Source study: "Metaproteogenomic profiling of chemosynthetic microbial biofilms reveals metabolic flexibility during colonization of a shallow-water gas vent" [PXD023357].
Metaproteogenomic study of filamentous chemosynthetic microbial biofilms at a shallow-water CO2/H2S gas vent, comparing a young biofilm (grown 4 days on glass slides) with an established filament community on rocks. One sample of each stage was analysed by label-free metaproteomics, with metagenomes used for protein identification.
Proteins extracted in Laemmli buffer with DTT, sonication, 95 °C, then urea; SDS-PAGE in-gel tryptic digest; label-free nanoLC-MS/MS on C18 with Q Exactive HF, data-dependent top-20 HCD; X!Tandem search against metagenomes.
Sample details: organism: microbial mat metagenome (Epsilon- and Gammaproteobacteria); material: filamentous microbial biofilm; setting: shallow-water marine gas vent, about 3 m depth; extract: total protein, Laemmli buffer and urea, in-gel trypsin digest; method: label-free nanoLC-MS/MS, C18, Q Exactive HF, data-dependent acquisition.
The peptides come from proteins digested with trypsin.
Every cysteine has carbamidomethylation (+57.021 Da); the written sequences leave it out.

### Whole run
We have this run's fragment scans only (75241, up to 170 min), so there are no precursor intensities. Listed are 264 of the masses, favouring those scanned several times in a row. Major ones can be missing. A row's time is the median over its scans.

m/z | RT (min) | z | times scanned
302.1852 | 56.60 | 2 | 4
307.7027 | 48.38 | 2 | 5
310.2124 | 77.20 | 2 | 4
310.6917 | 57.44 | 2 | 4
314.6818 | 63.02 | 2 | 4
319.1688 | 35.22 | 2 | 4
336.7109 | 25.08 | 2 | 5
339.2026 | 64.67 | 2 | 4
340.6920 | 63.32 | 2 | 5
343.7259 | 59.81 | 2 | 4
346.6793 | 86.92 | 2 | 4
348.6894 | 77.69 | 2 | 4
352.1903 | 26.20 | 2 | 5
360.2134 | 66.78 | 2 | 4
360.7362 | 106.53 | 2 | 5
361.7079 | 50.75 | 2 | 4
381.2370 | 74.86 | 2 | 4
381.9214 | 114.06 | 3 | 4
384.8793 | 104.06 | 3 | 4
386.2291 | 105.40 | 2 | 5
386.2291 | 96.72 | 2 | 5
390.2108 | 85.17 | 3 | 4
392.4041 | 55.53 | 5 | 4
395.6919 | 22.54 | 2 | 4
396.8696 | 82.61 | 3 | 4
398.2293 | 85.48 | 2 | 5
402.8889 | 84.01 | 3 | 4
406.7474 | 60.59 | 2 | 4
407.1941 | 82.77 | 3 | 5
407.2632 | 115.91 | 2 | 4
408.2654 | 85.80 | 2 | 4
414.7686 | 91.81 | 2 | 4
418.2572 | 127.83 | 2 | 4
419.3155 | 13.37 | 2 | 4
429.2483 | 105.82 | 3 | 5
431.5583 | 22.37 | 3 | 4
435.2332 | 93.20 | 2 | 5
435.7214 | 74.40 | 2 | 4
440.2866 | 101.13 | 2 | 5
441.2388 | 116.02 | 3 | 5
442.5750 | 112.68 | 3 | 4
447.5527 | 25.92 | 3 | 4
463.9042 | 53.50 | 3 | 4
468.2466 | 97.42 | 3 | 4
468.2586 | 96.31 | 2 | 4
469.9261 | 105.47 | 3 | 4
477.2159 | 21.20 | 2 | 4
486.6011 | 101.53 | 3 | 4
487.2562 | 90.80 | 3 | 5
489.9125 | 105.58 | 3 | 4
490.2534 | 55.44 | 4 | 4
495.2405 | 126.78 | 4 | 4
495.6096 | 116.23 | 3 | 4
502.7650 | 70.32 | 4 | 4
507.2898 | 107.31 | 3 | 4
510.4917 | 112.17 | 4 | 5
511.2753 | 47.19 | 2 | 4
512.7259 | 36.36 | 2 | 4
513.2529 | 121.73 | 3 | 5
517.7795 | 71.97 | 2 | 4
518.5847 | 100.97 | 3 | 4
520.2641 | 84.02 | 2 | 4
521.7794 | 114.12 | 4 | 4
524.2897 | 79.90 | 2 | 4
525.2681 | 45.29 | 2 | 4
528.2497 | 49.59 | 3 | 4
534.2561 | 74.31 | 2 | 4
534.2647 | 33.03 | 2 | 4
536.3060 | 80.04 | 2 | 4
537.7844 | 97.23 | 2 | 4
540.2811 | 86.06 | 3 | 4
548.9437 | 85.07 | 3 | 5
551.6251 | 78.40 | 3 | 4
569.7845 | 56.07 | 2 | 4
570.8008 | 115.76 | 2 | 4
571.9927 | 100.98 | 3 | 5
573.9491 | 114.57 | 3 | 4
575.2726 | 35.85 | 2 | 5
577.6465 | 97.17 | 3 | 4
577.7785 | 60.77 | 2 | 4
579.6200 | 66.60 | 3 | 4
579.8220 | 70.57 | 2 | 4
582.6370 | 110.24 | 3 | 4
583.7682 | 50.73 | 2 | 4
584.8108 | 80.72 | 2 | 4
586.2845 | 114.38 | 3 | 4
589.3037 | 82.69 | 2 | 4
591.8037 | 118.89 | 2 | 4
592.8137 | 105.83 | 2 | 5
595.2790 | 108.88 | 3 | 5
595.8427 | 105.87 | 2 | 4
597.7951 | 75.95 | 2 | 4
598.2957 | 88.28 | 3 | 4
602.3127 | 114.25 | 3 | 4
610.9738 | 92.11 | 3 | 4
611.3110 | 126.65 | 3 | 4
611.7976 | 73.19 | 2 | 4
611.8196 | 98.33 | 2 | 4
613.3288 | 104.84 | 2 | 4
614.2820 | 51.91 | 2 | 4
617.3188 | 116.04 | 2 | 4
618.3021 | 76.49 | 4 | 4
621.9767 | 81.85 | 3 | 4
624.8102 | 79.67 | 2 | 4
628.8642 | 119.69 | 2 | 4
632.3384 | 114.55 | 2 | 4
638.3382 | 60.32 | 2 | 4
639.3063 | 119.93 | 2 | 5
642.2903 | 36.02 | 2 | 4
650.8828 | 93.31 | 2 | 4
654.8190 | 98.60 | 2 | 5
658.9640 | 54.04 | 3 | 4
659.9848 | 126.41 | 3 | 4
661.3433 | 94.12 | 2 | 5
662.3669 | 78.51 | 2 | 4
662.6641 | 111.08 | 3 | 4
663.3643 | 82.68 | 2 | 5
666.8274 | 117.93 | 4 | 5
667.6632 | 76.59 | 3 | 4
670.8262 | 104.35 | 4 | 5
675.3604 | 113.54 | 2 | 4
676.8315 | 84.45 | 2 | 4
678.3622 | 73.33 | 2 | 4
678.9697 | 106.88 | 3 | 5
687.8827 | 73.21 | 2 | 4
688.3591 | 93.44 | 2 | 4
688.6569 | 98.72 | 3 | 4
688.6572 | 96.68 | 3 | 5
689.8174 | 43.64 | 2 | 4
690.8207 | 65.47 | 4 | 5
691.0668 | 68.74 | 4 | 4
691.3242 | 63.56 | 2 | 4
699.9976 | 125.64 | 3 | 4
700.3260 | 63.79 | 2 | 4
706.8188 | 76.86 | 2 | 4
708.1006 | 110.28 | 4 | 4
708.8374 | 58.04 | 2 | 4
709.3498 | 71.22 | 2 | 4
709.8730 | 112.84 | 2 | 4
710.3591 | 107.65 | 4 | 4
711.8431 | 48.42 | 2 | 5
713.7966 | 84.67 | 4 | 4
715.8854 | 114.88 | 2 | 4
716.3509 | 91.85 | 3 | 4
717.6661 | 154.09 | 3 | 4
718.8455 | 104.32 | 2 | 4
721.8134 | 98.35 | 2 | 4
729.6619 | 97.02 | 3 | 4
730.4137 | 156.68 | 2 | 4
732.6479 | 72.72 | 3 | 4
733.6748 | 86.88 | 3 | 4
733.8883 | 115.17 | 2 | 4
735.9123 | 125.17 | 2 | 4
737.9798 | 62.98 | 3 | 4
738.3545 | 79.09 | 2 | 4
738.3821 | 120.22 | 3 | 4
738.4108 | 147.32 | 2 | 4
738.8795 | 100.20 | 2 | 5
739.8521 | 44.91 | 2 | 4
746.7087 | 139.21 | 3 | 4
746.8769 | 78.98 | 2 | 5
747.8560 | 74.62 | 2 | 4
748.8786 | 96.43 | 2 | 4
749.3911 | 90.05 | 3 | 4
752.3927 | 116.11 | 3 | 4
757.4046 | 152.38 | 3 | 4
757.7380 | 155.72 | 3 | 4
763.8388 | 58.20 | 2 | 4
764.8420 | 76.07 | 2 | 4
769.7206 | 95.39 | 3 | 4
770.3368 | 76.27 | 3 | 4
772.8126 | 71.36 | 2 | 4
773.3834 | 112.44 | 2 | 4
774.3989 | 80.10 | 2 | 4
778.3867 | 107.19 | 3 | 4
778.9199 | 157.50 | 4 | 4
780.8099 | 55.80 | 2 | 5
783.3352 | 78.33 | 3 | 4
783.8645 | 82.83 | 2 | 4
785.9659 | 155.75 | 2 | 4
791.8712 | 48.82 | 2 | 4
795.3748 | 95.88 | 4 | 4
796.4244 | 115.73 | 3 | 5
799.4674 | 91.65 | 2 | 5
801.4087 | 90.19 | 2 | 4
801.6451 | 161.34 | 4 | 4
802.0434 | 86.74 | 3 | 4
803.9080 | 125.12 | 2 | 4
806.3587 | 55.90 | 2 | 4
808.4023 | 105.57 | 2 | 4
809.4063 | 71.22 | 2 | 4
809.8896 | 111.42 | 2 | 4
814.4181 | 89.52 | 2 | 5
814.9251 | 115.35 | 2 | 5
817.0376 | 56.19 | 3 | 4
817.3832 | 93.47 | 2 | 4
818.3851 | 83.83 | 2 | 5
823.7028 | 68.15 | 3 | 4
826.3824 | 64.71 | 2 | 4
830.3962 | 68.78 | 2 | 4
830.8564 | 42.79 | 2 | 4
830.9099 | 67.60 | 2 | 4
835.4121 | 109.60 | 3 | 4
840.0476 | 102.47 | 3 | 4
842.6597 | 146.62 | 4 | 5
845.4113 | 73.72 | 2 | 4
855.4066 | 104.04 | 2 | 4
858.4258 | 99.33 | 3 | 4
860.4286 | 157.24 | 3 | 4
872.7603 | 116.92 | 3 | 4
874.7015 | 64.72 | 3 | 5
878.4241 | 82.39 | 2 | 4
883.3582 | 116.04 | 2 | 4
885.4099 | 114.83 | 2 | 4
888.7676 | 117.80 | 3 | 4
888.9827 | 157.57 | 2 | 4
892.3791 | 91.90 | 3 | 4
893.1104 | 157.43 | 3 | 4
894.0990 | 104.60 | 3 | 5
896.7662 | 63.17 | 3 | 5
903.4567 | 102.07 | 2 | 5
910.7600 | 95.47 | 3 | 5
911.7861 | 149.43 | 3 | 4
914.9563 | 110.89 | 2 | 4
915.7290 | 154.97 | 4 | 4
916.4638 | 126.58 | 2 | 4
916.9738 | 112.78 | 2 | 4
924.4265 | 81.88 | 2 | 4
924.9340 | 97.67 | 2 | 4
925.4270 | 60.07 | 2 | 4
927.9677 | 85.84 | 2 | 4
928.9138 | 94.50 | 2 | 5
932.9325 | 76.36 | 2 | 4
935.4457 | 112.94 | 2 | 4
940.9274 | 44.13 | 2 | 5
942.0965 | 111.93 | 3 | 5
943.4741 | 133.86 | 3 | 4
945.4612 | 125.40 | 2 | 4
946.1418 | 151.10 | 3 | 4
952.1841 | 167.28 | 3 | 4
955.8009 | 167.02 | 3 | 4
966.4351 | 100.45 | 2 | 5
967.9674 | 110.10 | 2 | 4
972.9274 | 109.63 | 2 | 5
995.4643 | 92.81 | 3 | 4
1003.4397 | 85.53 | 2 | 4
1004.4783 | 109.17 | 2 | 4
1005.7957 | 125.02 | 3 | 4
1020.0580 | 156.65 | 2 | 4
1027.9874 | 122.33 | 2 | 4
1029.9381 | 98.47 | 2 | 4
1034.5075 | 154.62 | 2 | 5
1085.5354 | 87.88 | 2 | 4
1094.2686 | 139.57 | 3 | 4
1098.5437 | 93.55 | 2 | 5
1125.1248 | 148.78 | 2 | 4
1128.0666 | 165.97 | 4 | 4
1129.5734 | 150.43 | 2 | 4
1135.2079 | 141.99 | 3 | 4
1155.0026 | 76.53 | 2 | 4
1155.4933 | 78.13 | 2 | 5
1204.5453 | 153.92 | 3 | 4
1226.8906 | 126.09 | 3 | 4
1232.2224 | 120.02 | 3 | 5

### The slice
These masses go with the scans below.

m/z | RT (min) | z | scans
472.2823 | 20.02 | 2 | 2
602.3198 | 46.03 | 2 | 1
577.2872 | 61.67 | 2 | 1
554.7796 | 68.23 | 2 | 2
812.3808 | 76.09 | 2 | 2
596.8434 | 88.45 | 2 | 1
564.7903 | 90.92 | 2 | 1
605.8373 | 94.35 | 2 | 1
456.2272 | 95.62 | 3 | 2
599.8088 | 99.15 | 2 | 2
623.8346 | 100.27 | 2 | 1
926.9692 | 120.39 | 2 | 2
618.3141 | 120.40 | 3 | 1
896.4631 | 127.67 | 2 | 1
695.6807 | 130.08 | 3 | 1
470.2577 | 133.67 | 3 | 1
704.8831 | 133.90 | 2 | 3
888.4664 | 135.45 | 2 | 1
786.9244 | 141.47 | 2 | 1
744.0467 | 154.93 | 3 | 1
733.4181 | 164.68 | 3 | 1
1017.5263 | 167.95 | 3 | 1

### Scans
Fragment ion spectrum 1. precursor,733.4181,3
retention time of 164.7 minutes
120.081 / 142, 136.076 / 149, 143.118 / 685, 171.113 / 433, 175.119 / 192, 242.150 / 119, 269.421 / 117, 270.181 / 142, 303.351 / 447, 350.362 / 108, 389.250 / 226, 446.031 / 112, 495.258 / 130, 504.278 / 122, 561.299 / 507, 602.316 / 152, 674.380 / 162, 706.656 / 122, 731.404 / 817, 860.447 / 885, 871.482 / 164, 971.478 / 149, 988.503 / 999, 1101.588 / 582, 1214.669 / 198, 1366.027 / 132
Rank 1: GIVASTAALSILLQEGIGDTIR (99%)
Annotation: {"a2+": 143.118, "b2+": 171.113, "y1+": 175.119, "internal LQ": 242.150, "b3+": 270.181, "y3+": 389.250, "y4+": 504.278, "y5+": 561.299, "y6+": 674.380, "y7+": 731.404, "y8+": 860.447, "b10+": 871.482, "y9-NH3+": 971.478, "y9+": 988.503, "y10+": 1101.588, "y11+": 1214.669}

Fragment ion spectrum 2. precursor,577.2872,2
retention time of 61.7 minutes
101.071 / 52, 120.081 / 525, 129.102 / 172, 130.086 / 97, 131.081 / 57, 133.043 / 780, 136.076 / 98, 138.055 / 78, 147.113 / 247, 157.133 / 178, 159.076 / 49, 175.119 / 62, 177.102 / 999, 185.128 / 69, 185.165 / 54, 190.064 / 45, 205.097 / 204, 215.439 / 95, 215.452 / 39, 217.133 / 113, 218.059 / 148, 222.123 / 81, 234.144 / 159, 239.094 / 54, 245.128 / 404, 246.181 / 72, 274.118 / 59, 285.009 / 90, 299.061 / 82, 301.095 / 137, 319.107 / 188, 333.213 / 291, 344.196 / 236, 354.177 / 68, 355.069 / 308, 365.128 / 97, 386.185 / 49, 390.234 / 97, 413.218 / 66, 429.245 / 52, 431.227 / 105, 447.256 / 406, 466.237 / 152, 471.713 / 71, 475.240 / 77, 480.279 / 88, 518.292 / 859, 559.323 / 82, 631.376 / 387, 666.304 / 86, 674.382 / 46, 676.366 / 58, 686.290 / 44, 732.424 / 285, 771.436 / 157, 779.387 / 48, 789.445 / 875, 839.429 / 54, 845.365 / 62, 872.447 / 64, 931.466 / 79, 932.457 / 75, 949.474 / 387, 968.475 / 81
Rank 1: GFCGTIAGGSVK (99%)
Annotation: {"F immonium": 120.081, "y1-H2O+": 129.102, "y1-NH3+": 130.086, "internal GT-CO": 131.081, "C(cam) immonium": 133.043, "y1+": 147.113, "internal IA-CO": 157.133, "internal GT": 159.076, "a2+": 177.102, "internal IA": 185.128, "internal CG-CO": 190.064, "b2+": 205.097, "internal CG": 218.059, "y2+": 246.181, "internal CGT-H2O": 301.095, "internal CGT": 319.107, "y3+": 333.213, "b3+": 365.128, "y4+": 390.234, "y5-H2O+": 429.245, "y5+": 447.256, "y10-H2O++": 466.237, "y10++": 475.240, "y6+": 518.292, "y7+": 631.376, "y8+": 732.424, "y9-H2O+": 771.436, "y9+": 789.445, "y10-H2O+": 931.466, "y10-NH3+": 932.457, "y10+": 949.474}

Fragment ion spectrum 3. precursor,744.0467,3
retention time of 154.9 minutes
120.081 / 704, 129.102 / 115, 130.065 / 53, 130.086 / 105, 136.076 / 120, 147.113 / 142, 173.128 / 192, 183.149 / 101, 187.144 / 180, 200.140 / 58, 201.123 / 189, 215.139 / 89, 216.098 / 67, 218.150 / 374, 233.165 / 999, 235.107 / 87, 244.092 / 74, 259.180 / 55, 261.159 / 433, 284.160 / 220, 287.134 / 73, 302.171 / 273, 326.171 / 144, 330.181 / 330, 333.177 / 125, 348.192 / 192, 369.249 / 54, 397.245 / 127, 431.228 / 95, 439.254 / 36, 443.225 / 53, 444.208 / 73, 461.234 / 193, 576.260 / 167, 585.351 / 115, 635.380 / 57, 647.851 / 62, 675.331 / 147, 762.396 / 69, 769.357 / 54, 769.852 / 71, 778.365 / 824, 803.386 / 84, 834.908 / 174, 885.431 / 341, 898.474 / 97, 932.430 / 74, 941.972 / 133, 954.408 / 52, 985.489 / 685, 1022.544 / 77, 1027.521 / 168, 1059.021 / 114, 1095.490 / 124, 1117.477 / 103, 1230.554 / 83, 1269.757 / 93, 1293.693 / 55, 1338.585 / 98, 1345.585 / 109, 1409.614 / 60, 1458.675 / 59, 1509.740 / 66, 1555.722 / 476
Rank 1: IFSITLPLDLYEQVDQDAK with a sodium ion in place of a proton (+21.982 Da); the site is not settled (90%)
Annotation: {"F immonium": 120.081, "y1-H2O+": 129.102, "y1-NH3+": 130.086, "Y immonium": 136.076, "y1+": 147.113, "internal IT-CO": 187.144, "y2-H2O+": 200.140, "y2-NH3+": 201.123, "internal IT": 215.139, "internal DQ-CO": 216.098, "y2+": 218.150, "a2+": 233.165, "internal FS": 235.107, "internal DQ": 244.092, "b2+": 261.159, "internal SIT-H2O": 284.160, "internal SIT": 302.171, "b3-H2O+": 330.181, "y3+": 333.177, "b3+": 348.192, "y4-H2O+": 443.225, "y4-NH3+": 444.208, "y4+": 461.234, "y5+": 576.260, "y6+": 675.331, "y13-H2O++": 769.357, "y13-NH3++": 769.852, "y13++": 778.365, "y7+": 803.386, "y14++": 834.908, "y15++": 885.431, "y8+": 932.430, "y16++": 941.972, "y17++": 985.489, "b9+": 1022.544, "y18++": 1059.021, "y9+": 1095.490, "y11+": 1345.585, "y12+": 1458.675, "y13+": 1555.722}

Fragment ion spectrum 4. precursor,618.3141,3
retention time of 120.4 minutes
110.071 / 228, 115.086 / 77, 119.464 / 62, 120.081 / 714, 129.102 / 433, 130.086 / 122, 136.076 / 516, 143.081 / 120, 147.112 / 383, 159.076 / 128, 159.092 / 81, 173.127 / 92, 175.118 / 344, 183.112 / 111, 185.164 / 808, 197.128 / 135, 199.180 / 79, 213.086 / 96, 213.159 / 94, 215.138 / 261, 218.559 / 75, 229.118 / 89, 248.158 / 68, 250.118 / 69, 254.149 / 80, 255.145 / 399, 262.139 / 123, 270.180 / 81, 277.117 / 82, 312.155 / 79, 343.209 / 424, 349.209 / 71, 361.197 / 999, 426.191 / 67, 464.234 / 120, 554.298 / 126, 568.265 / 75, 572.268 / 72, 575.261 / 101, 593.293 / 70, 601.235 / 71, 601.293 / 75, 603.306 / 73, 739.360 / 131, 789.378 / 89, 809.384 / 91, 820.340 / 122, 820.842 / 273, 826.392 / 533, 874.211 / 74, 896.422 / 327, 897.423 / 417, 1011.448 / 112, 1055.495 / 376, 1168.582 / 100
Rank 1: AAVGADSIISAASFQDTTK (99%)
Annotation: {"a2+": 115.086, "F immonium": 120.081, "y1-H2O+": 129.102, "y1-NH3+": 130.086, "b2+": 143.081, "y1+": 147.112, "y2+": 248.158, "y3+": 349.209, "y4+": 464.234, "b7+": 572.268, "y5-NH3+": 575.261, "y6+": 739.360, "y7+": 826.392, "y8+": 897.423, "y10+": 1055.495, "y11+": 1168.582}

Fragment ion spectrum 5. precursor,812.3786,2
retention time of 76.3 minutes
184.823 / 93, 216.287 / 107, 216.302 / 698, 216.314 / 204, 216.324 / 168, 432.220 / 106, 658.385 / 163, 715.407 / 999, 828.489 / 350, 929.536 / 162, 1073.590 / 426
Rank 1: SDMGCGSTIGPITATR (90%)
Annotation: {"y6+": 658.385, "y7+": 715.407, "y8+": 828.489, "y9+": 929.536, "y11+": 1073.590}

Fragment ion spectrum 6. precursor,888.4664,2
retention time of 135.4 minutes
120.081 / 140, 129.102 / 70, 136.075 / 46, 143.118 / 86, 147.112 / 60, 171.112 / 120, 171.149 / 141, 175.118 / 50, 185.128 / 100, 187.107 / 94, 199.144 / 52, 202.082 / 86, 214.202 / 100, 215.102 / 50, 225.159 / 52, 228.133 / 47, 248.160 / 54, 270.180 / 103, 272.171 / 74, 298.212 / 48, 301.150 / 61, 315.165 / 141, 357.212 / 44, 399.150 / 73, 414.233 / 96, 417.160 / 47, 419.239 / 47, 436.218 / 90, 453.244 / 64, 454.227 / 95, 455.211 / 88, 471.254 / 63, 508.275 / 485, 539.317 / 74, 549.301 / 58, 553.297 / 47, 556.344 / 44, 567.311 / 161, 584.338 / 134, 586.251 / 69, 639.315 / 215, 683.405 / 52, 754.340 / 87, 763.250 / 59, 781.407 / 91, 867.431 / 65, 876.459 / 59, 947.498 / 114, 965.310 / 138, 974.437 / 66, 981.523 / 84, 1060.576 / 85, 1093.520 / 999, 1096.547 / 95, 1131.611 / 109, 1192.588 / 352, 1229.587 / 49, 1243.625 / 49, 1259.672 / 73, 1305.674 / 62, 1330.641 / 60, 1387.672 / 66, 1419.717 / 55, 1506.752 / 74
Rank 1: GIVSNIVPEIDMPYTK (99%)
Annotation: {"y1-H2O+": 129.102, "Y immonium": 136.075, "a2+": 143.118, "y1+": 147.112, "b2+": 171.112, "internal VS": 187.107, "internal SN": 202.082, "internal NI": 228.133, "y2+": 248.160, "b3+": 270.180, "internal VSN": 301.150, "internal SNI": 315.165, "b4+": 357.212, "internal IVSN": 414.233, "b5-H2O+": 453.244, "b5-NH3+": 454.227, "internal PEID": 455.211, "b5+": 471.254, "y4+": 508.275, "a6+": 556.344, "b6-NH3+": 567.311, "b6+": 584.338, "internal PEIDM": 586.251, "y5+": 639.315, "b7+": 683.405, "y6+": 754.340, "y7+": 867.431, "y9+": 1093.520, "y10+": 1192.588, "y11+": 1305.674, "y12+": 1419.717, "y13+": 1506.752}

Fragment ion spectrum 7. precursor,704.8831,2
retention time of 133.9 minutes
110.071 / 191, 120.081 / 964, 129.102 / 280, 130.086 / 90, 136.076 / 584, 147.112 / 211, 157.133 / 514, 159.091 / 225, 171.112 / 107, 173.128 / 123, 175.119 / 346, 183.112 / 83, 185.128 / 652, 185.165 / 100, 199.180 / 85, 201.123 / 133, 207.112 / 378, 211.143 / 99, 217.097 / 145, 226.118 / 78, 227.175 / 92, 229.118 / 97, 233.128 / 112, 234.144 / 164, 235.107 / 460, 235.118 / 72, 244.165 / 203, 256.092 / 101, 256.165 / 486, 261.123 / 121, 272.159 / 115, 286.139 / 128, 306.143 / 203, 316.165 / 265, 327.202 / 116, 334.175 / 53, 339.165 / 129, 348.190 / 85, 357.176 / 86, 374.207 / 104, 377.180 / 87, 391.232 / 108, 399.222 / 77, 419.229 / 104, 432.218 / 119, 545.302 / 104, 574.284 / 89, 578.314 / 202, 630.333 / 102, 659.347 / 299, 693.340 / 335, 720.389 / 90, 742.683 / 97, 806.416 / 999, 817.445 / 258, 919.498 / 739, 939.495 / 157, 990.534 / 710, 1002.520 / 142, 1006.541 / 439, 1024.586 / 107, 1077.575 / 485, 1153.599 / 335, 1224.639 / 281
Rank 1: ALAFSLFNLQER (99%)
Annotation: {"F immonium": 120.081, "a2+": 157.133, "internal SL-CO": 173.128, "y1+": 175.119, "internal SL-H2O": 183.112, "b2+": 185.128, "internal SL": 201.123, "internal FS-CO": 207.112, "internal FS-H2O": 217.097, "internal FS": 235.107, "b3+": 256.165, "internal AFS": 306.143, "internal FSL": 348.190, "internal LAFS": 419.229, "y3+": 432.218, "y4+": 545.302, "y5+": 659.347, "y6+": 806.416, "y7+": 919.498, "y8+": 1006.541, "y9+": 1153.599, "y10+": 1224.639}

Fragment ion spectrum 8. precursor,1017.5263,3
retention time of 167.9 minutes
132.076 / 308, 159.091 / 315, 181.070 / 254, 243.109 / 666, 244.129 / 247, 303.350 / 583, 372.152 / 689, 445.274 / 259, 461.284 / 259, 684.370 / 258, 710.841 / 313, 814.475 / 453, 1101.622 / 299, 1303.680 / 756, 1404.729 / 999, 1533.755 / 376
Rank 1: NQEVDPLHIMWGLLTN[Deamidated]SSSLLQQALNK (90%)
Annotation: {"W immonium": 159.091, "b2+": 243.109, "y2-NH3+": 244.129, "b3+": 372.152, "y4+": 445.274, "internal PLHI": 461.284, "y6-NH3+": 684.370, "b12++": 710.841, "y7+": 814.475, "y10+": 1101.622, "y12+": 1303.680, "y13+": 1404.729, "b13+": 1533.755}

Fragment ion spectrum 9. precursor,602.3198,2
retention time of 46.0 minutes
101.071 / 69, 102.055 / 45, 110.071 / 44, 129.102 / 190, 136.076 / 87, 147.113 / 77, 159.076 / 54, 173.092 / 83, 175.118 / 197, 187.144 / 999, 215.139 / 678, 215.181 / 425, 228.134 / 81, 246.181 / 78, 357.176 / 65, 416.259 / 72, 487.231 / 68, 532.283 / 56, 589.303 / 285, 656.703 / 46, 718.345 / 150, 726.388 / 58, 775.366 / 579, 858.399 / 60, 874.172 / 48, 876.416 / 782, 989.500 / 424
Rank 1: TIITGEGGAAASR (99%)
Annotation: {"E immonium": 102.055, "internal TG": 159.076, "y1+": 175.118, "a2+": 187.144, "b2+": 215.139, "y6+": 532.283, "y7+": 589.303, "y8+": 718.345, "y9+": 775.366, "y10-H2O+": 858.399, "y10+": 876.416, "y11+": 989.500}

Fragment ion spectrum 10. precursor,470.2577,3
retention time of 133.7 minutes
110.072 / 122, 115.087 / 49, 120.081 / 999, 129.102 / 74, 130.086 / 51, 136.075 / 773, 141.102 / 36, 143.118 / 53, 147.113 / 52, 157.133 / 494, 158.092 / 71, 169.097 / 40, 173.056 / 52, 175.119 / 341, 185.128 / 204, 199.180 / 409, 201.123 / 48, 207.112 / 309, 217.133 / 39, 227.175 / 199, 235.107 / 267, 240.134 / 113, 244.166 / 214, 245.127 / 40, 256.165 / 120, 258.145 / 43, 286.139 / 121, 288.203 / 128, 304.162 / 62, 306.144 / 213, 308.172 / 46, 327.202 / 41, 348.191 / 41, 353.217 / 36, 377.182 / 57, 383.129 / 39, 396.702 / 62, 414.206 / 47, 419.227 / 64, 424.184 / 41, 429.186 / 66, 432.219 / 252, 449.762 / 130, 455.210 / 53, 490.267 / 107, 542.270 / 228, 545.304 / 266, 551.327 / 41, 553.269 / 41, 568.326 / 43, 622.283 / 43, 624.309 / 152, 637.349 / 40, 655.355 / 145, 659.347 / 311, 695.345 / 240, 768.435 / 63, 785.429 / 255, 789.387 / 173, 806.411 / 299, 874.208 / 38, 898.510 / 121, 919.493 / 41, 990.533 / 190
Same neutral mass as scan 7, in a different charge state and at about the same time. Recurring here: scan 7's b2+, b3+, y1+, y3+, y4+, y5+, y6+ and y7+.
Rank 1: ALAFSLFNLQER (99%)
Annotation: {"F immonium": 120.081, "a2+": 157.133, "y1-NH3+": 158.092, "y1+": 175.119, "b2+": 185.128, "b3+": 256.165, "y2+": 304.162, "internal AFS": 306.144, "internal FSL": 348.191, "y3-H2O+": 414.206, "internal LAFS": 419.227, "y3+": 432.219, "b5+": 490.267, "y4+": 545.304, "y5+": 659.347, "y6-NH3+": 789.387, "y6+": 806.411, "y7+": 919.493}

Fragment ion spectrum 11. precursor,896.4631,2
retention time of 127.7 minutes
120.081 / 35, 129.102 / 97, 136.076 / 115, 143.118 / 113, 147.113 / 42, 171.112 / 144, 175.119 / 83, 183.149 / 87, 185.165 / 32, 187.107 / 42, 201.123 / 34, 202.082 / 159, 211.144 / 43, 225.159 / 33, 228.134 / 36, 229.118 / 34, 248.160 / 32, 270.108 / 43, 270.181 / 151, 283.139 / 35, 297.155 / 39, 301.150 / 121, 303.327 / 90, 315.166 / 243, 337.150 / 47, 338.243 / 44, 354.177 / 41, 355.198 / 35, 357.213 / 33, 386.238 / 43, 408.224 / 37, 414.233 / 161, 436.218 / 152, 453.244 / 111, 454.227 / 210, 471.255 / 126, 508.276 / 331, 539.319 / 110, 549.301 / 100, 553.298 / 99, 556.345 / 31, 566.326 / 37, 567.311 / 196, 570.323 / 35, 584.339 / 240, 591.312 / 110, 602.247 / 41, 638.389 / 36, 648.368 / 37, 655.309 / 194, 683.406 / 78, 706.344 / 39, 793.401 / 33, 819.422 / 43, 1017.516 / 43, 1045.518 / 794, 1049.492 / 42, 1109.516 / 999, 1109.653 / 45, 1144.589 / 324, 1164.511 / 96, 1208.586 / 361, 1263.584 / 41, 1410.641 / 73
Relative to scan 6, this peptide measures about 15.99 Da heavier. Shared peaks include scan 6's b3+, b4+, b5+, b6+, b7+, y1+, y2+ and y4+. Shifted by that mass: scan 6's y5+ to 655.309, y9+ to 1109.516, y10+ to 1208.586.
Rank 1: GIVSNIVPEIDM[Oxidation]PYTK (99%)
Annotation: {"y1-H2O+": 129.102, "Y immonium": 136.076, "a2+": 143.118, "y1+": 147.113, "b2+": 171.112, "internal VS": 187.107, "internal ID-CO": 201.123, "internal SN": 202.082, "internal NI": 228.134, "internal ID": 229.118, "y2+": 248.160, "b3+": 270.181, "internal VSN-H2O": 283.139, "internal SNI-H2O": 297.155, "internal VSN": 301.150, "internal SNI": 315.166, "b4+": 357.213, "internal IVSN": 414.233, "b5-H2O+": 453.244, "b5-NH3+": 454.227, "b5+": 471.255, "y4+": 508.276, "a6+": 556.345, "b6-H2O+": 566.326, "b6-NH3+": 567.311, "b6+": 584.339, "y5-CH4SO+": 591.312, "internal PEIDM[Oxidation]": 602.247, "y5+": 655.309, "b7+": 683.406, "y6-CH4SO+": 706.344, "y7-CH4SO+": 819.422, "y9-CH4SO+": 1045.518, "y9+": 1109.516, "y10-CH4SO+": 1144.589, "y10+": 1208.586}

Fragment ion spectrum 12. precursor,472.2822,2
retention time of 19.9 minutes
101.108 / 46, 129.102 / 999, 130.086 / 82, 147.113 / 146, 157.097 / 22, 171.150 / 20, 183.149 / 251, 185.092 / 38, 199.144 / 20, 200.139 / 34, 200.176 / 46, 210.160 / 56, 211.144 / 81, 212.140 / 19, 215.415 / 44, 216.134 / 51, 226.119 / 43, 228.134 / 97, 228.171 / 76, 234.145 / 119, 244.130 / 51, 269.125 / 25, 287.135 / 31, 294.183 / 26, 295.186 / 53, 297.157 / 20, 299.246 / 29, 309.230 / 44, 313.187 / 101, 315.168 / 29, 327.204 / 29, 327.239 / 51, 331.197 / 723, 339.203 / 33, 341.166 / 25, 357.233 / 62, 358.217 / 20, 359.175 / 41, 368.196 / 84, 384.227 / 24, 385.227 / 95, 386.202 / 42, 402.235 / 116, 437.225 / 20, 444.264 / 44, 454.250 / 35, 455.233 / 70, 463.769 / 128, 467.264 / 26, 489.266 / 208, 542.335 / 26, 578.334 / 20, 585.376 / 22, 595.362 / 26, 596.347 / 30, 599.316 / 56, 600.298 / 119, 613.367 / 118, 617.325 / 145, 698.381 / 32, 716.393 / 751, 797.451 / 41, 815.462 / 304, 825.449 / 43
Rank 1: KVVQSAPSK (99%)
Annotation: {"a1+": 101.108, "y1-H2O+": 129.102, "y1-NH3+": 130.086, "y1+": 147.113, "internal PS-CO": 157.097, "internal VV-CO": 171.150, "internal PS": 185.092, "internal VV": 199.144, "internal VQ-CO": 200.139, "a2+": 200.176, "b2-H2O+": 210.160, "b2-NH3+": 211.144, "y2-H2O+": 216.134, "internal VQ": 228.134, "b2+": 228.171, "y2+": 234.145, "internal QSA-H2O": 269.125, "internal QSA": 287.135, "internal VQS-H2O": 297.157, "a3+": 299.246, "b3-H2O+": 309.230, "y3-H2O+": 313.187, "internal VQS": 315.168, "internal VVQ": 327.204, "b3+": 327.239, "y3+": 331.197, "y4-H2O+": 384.227, "internal VQSA": 386.202, "y4+": 402.235, "precursor-NH3++": 463.769, "y5+": 489.266, "b5+": 542.335, "a6+": 585.376, "b6-H2O+": 595.362, "y6-H2O+": 599.316, "y6-NH3+": 600.298, "b6+": 613.367, "y6+": 617.325, "y7-H2O+": 698.381, "y7+": 716.393, "b8+": 797.451, "y8+": 815.462}

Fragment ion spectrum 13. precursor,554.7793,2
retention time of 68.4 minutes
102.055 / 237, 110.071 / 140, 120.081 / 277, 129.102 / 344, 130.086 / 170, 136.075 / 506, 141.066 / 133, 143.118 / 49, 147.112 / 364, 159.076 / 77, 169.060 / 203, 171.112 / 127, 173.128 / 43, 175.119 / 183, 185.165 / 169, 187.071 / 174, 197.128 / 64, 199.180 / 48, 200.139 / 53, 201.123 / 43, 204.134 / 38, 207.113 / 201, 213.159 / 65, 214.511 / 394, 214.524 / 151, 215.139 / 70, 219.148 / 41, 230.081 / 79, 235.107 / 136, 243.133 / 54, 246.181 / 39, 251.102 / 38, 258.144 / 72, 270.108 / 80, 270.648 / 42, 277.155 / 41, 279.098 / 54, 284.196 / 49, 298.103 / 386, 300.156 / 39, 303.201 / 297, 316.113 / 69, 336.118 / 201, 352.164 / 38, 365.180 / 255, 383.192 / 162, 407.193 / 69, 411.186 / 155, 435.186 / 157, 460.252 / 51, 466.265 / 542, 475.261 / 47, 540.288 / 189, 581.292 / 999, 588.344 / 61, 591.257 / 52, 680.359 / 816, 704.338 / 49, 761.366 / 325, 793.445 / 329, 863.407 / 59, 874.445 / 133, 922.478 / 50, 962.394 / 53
Rank 1: EGELVDYGVK (99%)
Annotation: {"a1+": 102.055, "y1-H2O+": 129.102, "y1-NH3+": 130.086, "Y immonium": 136.075, "y1+": 147.112, "a2+": 159.076, "b2-H2O+": 169.060, "internal LV-CO": 185.165, "b2+": 187.071, "internal LV": 213.159, "internal EL-CO": 215.139, "internal EL": 243.133, "y2+": 246.181, "internal DY-CO": 251.102, "internal DY": 279.098, "b3-H2O+": 298.103, "internal GEL": 300.156, "y3+": 303.201, "b3+": 316.113, "internal DYG": 336.118, "b4-H2O+": 411.186, "internal VDYG": 435.186, "y4+": 466.265, "y5+": 581.292, "y6+": 680.359, "y7+": 793.445, "y8+": 922.478}

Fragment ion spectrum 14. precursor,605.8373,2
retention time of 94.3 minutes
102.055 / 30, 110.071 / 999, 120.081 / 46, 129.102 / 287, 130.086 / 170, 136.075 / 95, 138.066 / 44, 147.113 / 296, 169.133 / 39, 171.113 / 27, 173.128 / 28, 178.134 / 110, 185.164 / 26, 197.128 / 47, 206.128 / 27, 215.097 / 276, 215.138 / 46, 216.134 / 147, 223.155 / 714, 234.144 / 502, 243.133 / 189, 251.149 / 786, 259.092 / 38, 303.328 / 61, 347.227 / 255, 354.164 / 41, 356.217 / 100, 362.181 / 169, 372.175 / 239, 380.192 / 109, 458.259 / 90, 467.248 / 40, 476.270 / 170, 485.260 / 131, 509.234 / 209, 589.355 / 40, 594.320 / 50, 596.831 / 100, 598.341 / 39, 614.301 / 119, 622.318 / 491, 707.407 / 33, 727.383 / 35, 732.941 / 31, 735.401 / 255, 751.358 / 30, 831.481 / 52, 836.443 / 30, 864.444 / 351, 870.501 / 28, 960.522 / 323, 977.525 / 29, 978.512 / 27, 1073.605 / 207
Rank 1: HLEELIELSK (99%)
Annotation: {"E immonium": 102.055, "H immonium": 110.071, "y1-H2O+": 129.102, "y1-NH3+": 130.086, "y1+": 147.113, "internal LE-CO": 215.138, "y2-H2O+": 216.134, "a2+": 223.155, "y2+": 234.144, "internal LE": 243.133, "b2+": 251.149, "internal EE": 259.092, "y3+": 347.227, "internal LEE-H2O": 354.164, "internal ELI": 356.217, "b3-H2O+": 362.181, "internal LEE": 372.175, "b3+": 380.192, "y4-H2O+": 458.259, "y4+": 476.270, "internal LEEL": 485.260, "b4+": 509.234, "y5+": 589.355, "a5+": 594.320, "precursor-H2O++": 596.831, "b5+": 622.318, "a6+": 707.407, "b6+": 735.401, "y7+": 831.481, "a7+": 836.443, "b7+": 864.444, "y8+": 960.522, "b8+": 977.525, "y9+": 1073.605}

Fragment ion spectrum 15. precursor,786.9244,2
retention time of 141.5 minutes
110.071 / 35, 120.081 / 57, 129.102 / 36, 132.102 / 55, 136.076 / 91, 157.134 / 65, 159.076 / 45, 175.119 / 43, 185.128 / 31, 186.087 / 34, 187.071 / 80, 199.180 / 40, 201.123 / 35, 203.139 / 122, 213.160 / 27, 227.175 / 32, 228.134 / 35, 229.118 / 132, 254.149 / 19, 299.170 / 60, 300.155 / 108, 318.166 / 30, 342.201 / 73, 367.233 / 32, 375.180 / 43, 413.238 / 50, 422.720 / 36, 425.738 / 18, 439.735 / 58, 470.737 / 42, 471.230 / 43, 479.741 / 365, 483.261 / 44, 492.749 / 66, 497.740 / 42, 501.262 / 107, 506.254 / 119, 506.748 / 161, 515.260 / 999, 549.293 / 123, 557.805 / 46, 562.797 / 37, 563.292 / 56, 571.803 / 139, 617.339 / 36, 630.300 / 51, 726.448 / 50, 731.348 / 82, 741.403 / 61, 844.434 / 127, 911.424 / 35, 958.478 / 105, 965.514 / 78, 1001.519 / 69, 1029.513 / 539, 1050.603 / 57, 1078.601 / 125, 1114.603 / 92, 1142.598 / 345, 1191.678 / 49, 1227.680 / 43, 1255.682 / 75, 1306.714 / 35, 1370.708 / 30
Rank 1: AM[Oxidation]RPSATLNAIIDAI (99%)
Annotation: {"y1+": 132.102, "internal SA": 159.076, "y2-H2O+": 185.128, "internal NA": 186.087, "internal DA": 187.071, "internal II-CO": 199.180, "internal ID-CO": 201.123, "y2+": 203.139, "internal II": 227.175, "internal LN": 228.134, "internal ID": 229.118, "internal LNA": 299.170, "y3-H2O+": 300.155, "y3+": 318.166, "internal IID": 342.201, "b3+": 375.180, "y4-H2O+": 413.238, "b8++": 422.720, "b9-H2O++": 470.737, "b9-NH3++": 471.230, "b9++": 479.741, "b10-H2O++": 506.254, "b10-NH3++": 506.748, "b10++": 515.260, "b11-H2O++": 562.797, "b11-NH3++": 563.292, "b11++": 571.803, "b6+": 630.300, "b7+": 731.348, "b8+": 844.434, "b9+": 958.478, "b10-CH4SO+": 965.514, "a10+": 1001.519, "b10+": 1029.513, "b11-CH4SO+": 1078.601, "a11+": 1114.603, "b11+": 1142.598, "b12-CH4SO+": 1191.678, "a12+": 1227.680, "b12+": 1255.682, "b13-CH4SO+": 1306.714, "b13+": 1370.708}

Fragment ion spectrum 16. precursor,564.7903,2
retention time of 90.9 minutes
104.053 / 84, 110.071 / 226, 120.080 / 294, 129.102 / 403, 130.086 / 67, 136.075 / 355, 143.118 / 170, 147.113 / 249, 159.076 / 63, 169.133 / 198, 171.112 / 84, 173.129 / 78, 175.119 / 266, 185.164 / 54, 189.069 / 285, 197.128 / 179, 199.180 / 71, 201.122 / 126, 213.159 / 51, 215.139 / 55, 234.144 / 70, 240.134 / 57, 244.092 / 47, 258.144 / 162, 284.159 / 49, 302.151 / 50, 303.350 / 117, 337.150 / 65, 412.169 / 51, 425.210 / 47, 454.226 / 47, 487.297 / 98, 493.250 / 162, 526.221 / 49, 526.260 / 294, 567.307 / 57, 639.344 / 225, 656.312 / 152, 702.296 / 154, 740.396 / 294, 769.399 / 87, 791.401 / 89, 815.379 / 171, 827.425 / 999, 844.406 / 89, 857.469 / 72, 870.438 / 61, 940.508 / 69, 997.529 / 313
Rank 1: MGISTITSYR (99%)
Annotation: {"M immonium": 104.053, "Y immonium": 136.075, "internal GI-CO": 143.118, "internal GI": 171.112, "internal IS-CO": 173.129, "y1+": 175.119, "b2+": 189.069, "internal TI-H2O": 197.128, "internal IS": 201.122, "internal TI": 215.139, "internal GIS-H2O": 240.134, "internal GIS": 258.144, "b3+": 302.151, "y3+": 425.210, "y4+": 526.260, "y5+": 639.344, "y6+": 740.396, "b8+": 791.401, "y7+": 827.425, "y8+": 940.508, "y9+": 997.529}

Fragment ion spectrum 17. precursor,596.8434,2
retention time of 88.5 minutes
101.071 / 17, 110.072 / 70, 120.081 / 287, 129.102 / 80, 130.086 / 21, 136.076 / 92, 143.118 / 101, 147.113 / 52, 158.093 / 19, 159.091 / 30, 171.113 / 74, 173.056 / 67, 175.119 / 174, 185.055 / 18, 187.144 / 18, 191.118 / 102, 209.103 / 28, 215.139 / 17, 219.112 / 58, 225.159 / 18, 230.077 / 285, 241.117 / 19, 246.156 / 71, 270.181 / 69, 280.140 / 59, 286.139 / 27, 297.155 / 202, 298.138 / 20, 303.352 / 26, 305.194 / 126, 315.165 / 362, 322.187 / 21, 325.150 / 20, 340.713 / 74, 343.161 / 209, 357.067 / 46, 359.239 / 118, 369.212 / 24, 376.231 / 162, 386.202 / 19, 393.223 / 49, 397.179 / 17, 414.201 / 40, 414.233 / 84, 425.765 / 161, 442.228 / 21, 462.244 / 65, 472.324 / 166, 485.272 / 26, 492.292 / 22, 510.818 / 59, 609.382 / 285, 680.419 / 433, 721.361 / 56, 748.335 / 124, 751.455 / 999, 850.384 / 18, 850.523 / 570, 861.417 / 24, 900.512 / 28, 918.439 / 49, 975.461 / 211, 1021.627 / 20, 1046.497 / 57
Rank 1: GDGLVAAHIIAR (70%) / GDGIVAAHIIAR (30%)
Annotation for the leading candidate: {"H immonium": 110.072, "internal GL-CO": 143.118, "y1-NH3+": 158.093, "internal GL": 171.113, "b2+": 173.056, "y1+": 175.119, "internal AH": 209.103, "b3+": 230.077, "y2+": 246.156, "internal GLV": 270.181, "internal AAH": 280.140, "internal DGL": 286.139, "a4+": 315.165, "internal AHI": 322.187, "b4-H2O+": 325.150, "y6++": 340.713, "b4+": 343.161, "y3+": 359.239, "y7++": 376.231, "internal AAHI": 393.223, "a5+": 414.233, "y8++": 425.765, "b5+": 442.228, "y4+": 472.324, "y10++": 510.818, "y5+": 609.382, "y6+": 680.419, "b8+": 721.361, "y7+": 751.455, "y8+": 850.523}

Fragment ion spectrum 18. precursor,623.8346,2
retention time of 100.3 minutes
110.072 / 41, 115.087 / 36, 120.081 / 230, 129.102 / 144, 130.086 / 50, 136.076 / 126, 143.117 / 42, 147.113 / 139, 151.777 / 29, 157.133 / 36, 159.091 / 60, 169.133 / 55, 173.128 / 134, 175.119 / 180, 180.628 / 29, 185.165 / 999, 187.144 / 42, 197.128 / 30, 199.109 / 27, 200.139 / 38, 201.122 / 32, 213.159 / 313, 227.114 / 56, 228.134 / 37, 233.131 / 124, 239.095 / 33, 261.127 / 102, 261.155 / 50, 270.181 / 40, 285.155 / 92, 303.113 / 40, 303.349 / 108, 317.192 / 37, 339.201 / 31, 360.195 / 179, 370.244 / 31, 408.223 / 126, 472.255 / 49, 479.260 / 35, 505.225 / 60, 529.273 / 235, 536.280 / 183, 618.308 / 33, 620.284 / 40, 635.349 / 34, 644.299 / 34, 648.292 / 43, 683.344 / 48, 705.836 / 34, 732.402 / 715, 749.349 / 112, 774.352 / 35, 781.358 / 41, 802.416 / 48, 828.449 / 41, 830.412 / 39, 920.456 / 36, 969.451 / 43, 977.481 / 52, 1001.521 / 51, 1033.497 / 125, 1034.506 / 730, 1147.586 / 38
Rank 1: VIGGGMPVGAFGGK (99%)
Annotation: {"F immonium": 120.081, "y1-H2O+": 129.102, "y1-NH3+": 130.086, "y1+": 147.113, "internal PV-CO": 169.133, "a2+": 185.165, "internal PV": 197.128, "b2+": 213.159, "internal IGG": 228.134, "y3+": 261.155, "b3+": 270.181, "internal IGGG": 285.155, "internal GGGM": 303.113, "y4+": 408.223, "internal PVGAF": 472.255, "y5+": 479.260, "internal PVGAFG": 529.273, "y6+": 536.280, "y7+": 635.349, "y8+": 732.402, "y10+": 920.456, "y11+": 977.481, "y12+": 1034.506, "y13+": 1147.586}

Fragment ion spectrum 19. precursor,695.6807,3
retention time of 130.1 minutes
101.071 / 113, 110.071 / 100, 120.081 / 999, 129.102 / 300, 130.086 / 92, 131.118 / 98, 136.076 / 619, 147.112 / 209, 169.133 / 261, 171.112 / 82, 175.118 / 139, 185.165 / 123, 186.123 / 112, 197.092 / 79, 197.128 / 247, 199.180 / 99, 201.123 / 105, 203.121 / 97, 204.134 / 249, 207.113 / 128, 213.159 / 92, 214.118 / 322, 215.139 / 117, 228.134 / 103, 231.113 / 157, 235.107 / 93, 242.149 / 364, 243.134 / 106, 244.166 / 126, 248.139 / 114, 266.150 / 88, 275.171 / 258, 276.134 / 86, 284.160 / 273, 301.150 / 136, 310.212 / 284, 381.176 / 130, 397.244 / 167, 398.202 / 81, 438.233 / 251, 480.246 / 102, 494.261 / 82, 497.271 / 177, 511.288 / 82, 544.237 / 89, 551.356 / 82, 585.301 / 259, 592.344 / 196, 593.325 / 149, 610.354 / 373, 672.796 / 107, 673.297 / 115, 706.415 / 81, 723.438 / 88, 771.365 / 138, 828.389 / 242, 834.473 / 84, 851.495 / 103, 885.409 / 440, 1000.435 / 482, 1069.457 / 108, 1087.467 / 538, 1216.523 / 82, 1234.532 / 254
Rank 1: VNSPVIIQFSN[Deamidated]GGGEFYAGK (99%)
Annotation: {"Q immonium": 101.071, "F immonium": 120.081, "y1-H2O+": 129.102, "y1-NH3+": 130.086, "Y immonium": 136.076, "y1+": 147.112, "internal PV-CO": 169.133, "internal VI-CO": 185.165, "a2+": 186.123, "b2-NH3+": 197.092, "internal PV": 197.128, "y2+": 204.134, "internal FS-CO": 207.113, "internal VI": 213.159, "b2+": 214.118, "internal FS": 235.107, "internal IQ": 242.149, "internal QF-CO": 248.139, "internal SPV-H2O": 266.150, "y3+": 275.171, "internal QF": 276.134, "internal SPV": 284.160, "b3+": 301.150, "internal PVI": 310.212, "b4-NH3+": 381.176, "internal SPVI": 397.244, "b4+": 398.202, "y4+": 438.233, "b5-NH3+": 480.246, "b5+": 497.271, "y11++": 544.237, "internal PVIIQ": 551.356, "y5+": 585.301, "b6-H2O+": 592.344, "b6-NH3+": 593.325, "b6+": 610.354, "y13-H2O++": 672.796, "y13-H2O++ isotope": 673.297, "b7-NH3+": 706.415, "b7+": 723.438, "y7+": 771.365, "y8+": 828.389, "b8-NH3+": 834.473, "b8+": 851.495, "y9+": 885.409, "y10+": 1000.435, "y11-H2O+": 1069.457, "y11+": 1087.467, "y12-H2O+": 1216.523, "y12+": 1234.532}

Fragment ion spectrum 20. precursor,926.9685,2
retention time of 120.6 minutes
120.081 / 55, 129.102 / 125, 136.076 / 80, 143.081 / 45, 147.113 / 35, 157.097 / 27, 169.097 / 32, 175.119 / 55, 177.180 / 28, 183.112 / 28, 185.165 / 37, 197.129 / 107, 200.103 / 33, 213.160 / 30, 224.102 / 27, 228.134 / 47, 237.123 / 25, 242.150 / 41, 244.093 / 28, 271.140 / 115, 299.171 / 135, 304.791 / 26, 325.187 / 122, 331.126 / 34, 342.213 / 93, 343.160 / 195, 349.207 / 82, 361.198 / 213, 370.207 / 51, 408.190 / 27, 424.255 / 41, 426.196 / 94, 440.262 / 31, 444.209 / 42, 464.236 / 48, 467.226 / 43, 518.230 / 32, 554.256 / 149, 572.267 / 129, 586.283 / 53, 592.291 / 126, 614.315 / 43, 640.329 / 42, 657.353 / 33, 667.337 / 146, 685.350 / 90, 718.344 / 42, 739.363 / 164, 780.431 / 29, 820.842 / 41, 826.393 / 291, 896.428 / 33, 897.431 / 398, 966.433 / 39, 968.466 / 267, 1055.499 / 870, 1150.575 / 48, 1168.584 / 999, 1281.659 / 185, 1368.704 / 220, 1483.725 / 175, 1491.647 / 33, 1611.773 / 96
Same neutral mass as scan 4, in a different charge state and at about the same time. Recurring here: scan 4's y1+, y3+, y4+, y6+, y7+, y8+, y10+ and y11+.
Rank 1: AAVGADSIISAASFQDTTK (99%)
Annotation: {"F immonium": 120.081, "y1-H2O+": 129.102, "b2+": 143.081, "y1+": 147.113, "internal VG": 157.097, "internal AVG": 228.134, "b3+": 242.150, "internal QD": 244.093, "b4+": 299.171, "internal GADS": 331.126, "a5+": 342.213, "internal VGAD": 343.160, "y3+": 349.207, "b5+": 370.207, "y4+": 464.236, "b6-H2O+": 467.226, "b7-H2O+": 554.256, "b7+": 572.267, "y5+": 592.291, "a8+": 657.353, "b8-H2O+": 667.337, "b8+": 685.350, "y6+": 739.363, "b9-H2O+": 780.431, "y7+": 826.393, "y8+": 897.431, "y9+": 968.466, "y10+": 1055.499, "y11-H2O+": 1150.575, "y11+": 1168.584, "y12+": 1281.659, "y13+": 1368.704, "y14+": 1483.725, "y16+": 1611.773}

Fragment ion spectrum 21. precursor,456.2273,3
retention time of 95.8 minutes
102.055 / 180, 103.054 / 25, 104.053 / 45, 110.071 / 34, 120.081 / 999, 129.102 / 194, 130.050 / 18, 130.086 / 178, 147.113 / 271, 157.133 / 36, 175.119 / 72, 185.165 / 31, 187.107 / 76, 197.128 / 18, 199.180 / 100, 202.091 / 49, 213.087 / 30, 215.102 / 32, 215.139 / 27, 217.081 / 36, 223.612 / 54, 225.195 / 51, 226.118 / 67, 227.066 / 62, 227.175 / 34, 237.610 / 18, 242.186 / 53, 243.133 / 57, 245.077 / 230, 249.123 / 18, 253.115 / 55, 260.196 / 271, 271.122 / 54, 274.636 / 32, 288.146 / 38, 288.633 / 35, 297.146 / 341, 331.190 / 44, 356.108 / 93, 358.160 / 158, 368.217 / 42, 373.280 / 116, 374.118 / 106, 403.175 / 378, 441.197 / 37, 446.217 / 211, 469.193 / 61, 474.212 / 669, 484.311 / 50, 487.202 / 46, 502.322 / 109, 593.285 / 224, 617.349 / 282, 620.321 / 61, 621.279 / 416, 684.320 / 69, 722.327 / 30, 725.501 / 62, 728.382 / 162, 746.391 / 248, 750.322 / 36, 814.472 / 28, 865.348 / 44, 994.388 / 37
Rank 1: MRDAFEDELLK (99%)
Annotation: {"E immonium": 102.055, "M immonium": 104.053, "F immonium": 120.081, "y1-H2O+": 129.102, "y1-NH3+": 130.086, "y1+": 147.113, "internal LL-CO": 199.180, "b3++": 202.091, "internal EL-CO": 215.139, "internal ED-CO": 217.081, "internal ED-H2O": 227.066, "internal LL": 227.175, "b4++": 237.610, "y2-H2O+": 242.186, "internal EL": 243.133, "internal ED": 245.077, "y2+": 260.196, "b2-NH3+": 271.122, "b2+": 288.146, "internal EDE-H2O": 356.108, "internal DEL": 358.160, "y3+": 373.280, "internal EDE": 374.118, "b3+": 403.175, "a4+": 446.217, "b4+": 474.212, "y4-H2O+": 484.311, "internal EDEL": 487.202, "y4+": 502.322, "a5+": 593.285, "y5+": 617.349, "b5+": 621.279, "a6+": 722.327, "y6-H2O+": 728.382, "y6+": 746.391, "b6+": 750.322, "b7+": 865.348, "b8+": 994.388}

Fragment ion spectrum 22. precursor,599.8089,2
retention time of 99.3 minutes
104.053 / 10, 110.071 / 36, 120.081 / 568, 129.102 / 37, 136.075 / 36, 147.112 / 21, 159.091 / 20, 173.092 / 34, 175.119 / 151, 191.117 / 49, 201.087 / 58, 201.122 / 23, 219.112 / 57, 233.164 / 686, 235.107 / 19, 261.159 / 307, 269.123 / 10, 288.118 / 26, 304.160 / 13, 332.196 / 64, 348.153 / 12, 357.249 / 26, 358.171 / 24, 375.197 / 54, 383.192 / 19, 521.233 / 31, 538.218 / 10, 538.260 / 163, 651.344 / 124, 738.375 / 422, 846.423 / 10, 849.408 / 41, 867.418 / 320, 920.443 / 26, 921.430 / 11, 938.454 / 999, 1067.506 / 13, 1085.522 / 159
Rank 1: LFAESLYAER (50%) / IFAESLYAER (50%)
Annotation for the leading candidate: {"F immonium": 120.081, "Y immonium": 136.075, "internal AE-CO": 173.092, "y1+": 175.119, "internal FA-CO": 191.117, "internal AE": 201.087, "internal SL": 201.122, "internal FA": 219.112, "a2+": 233.164, "internal YA": 235.107, "b2+": 261.159, "internal AES": 288.118, "y2+": 304.160, "b3+": 332.196, "internal FAE": 348.153, "y3-NH3+": 358.171, "y3+": 375.197, "y4-NH3+": 521.233, "y4+": 538.260, "y5+": 651.344, "y6+": 738.375, "y7-H2O+": 849.408, "y7+": 867.418, "y8-H2O+": 920.443, "y8-NH3+": 921.430, "y8+": 938.454, "y9-H2O+": 1067.506, "y9+": 1085.522}

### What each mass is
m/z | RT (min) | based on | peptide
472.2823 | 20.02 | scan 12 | KVVQSAPSK
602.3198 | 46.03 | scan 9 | TIITGEGGAAASR
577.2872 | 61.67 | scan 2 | GFCGTIAGGSVK
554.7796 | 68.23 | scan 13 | EGELVDYGVK
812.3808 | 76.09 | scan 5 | SDMGCGSTIGPITATR
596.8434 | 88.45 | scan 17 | GDGLVAAHIIAR (I or L uncertain)
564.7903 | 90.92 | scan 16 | MGISTITSYR
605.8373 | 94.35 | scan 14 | HLEELIELSK
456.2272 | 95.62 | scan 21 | MRDAFEDELLK
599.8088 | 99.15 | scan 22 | LFAESLYAER (I or L uncertain)
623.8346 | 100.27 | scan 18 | VIGGGMPVGAFGGK
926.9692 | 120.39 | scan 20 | AAVGADSIISAASFQDTTK
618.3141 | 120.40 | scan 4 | AAVGADSIISAASFQDTTK
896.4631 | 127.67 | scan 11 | GIVSNIVPEIDM[Oxidation]PYTK
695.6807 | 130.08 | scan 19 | VNSPVIIQFSN[Deamidated]GGGEFYAGK
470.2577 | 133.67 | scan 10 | ALAFSLFNLQER
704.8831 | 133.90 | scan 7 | ALAFSLFNLQER
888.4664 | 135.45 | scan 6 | GIVSNIVPEIDMPYTK
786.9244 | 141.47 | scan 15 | AM[Oxidation]RPSATLNAIIDAI
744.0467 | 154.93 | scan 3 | IFSITLPLDLYEQVDQDAK and a sodium ion in place of a proton (+21.982 Da), position not fixed by the fragments
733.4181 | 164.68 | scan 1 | GIVASTAALSILLQEGIGDTIR
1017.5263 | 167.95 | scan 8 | NQEVDPLHIMWGLLTN[Deamidated]SSSLLQQALNK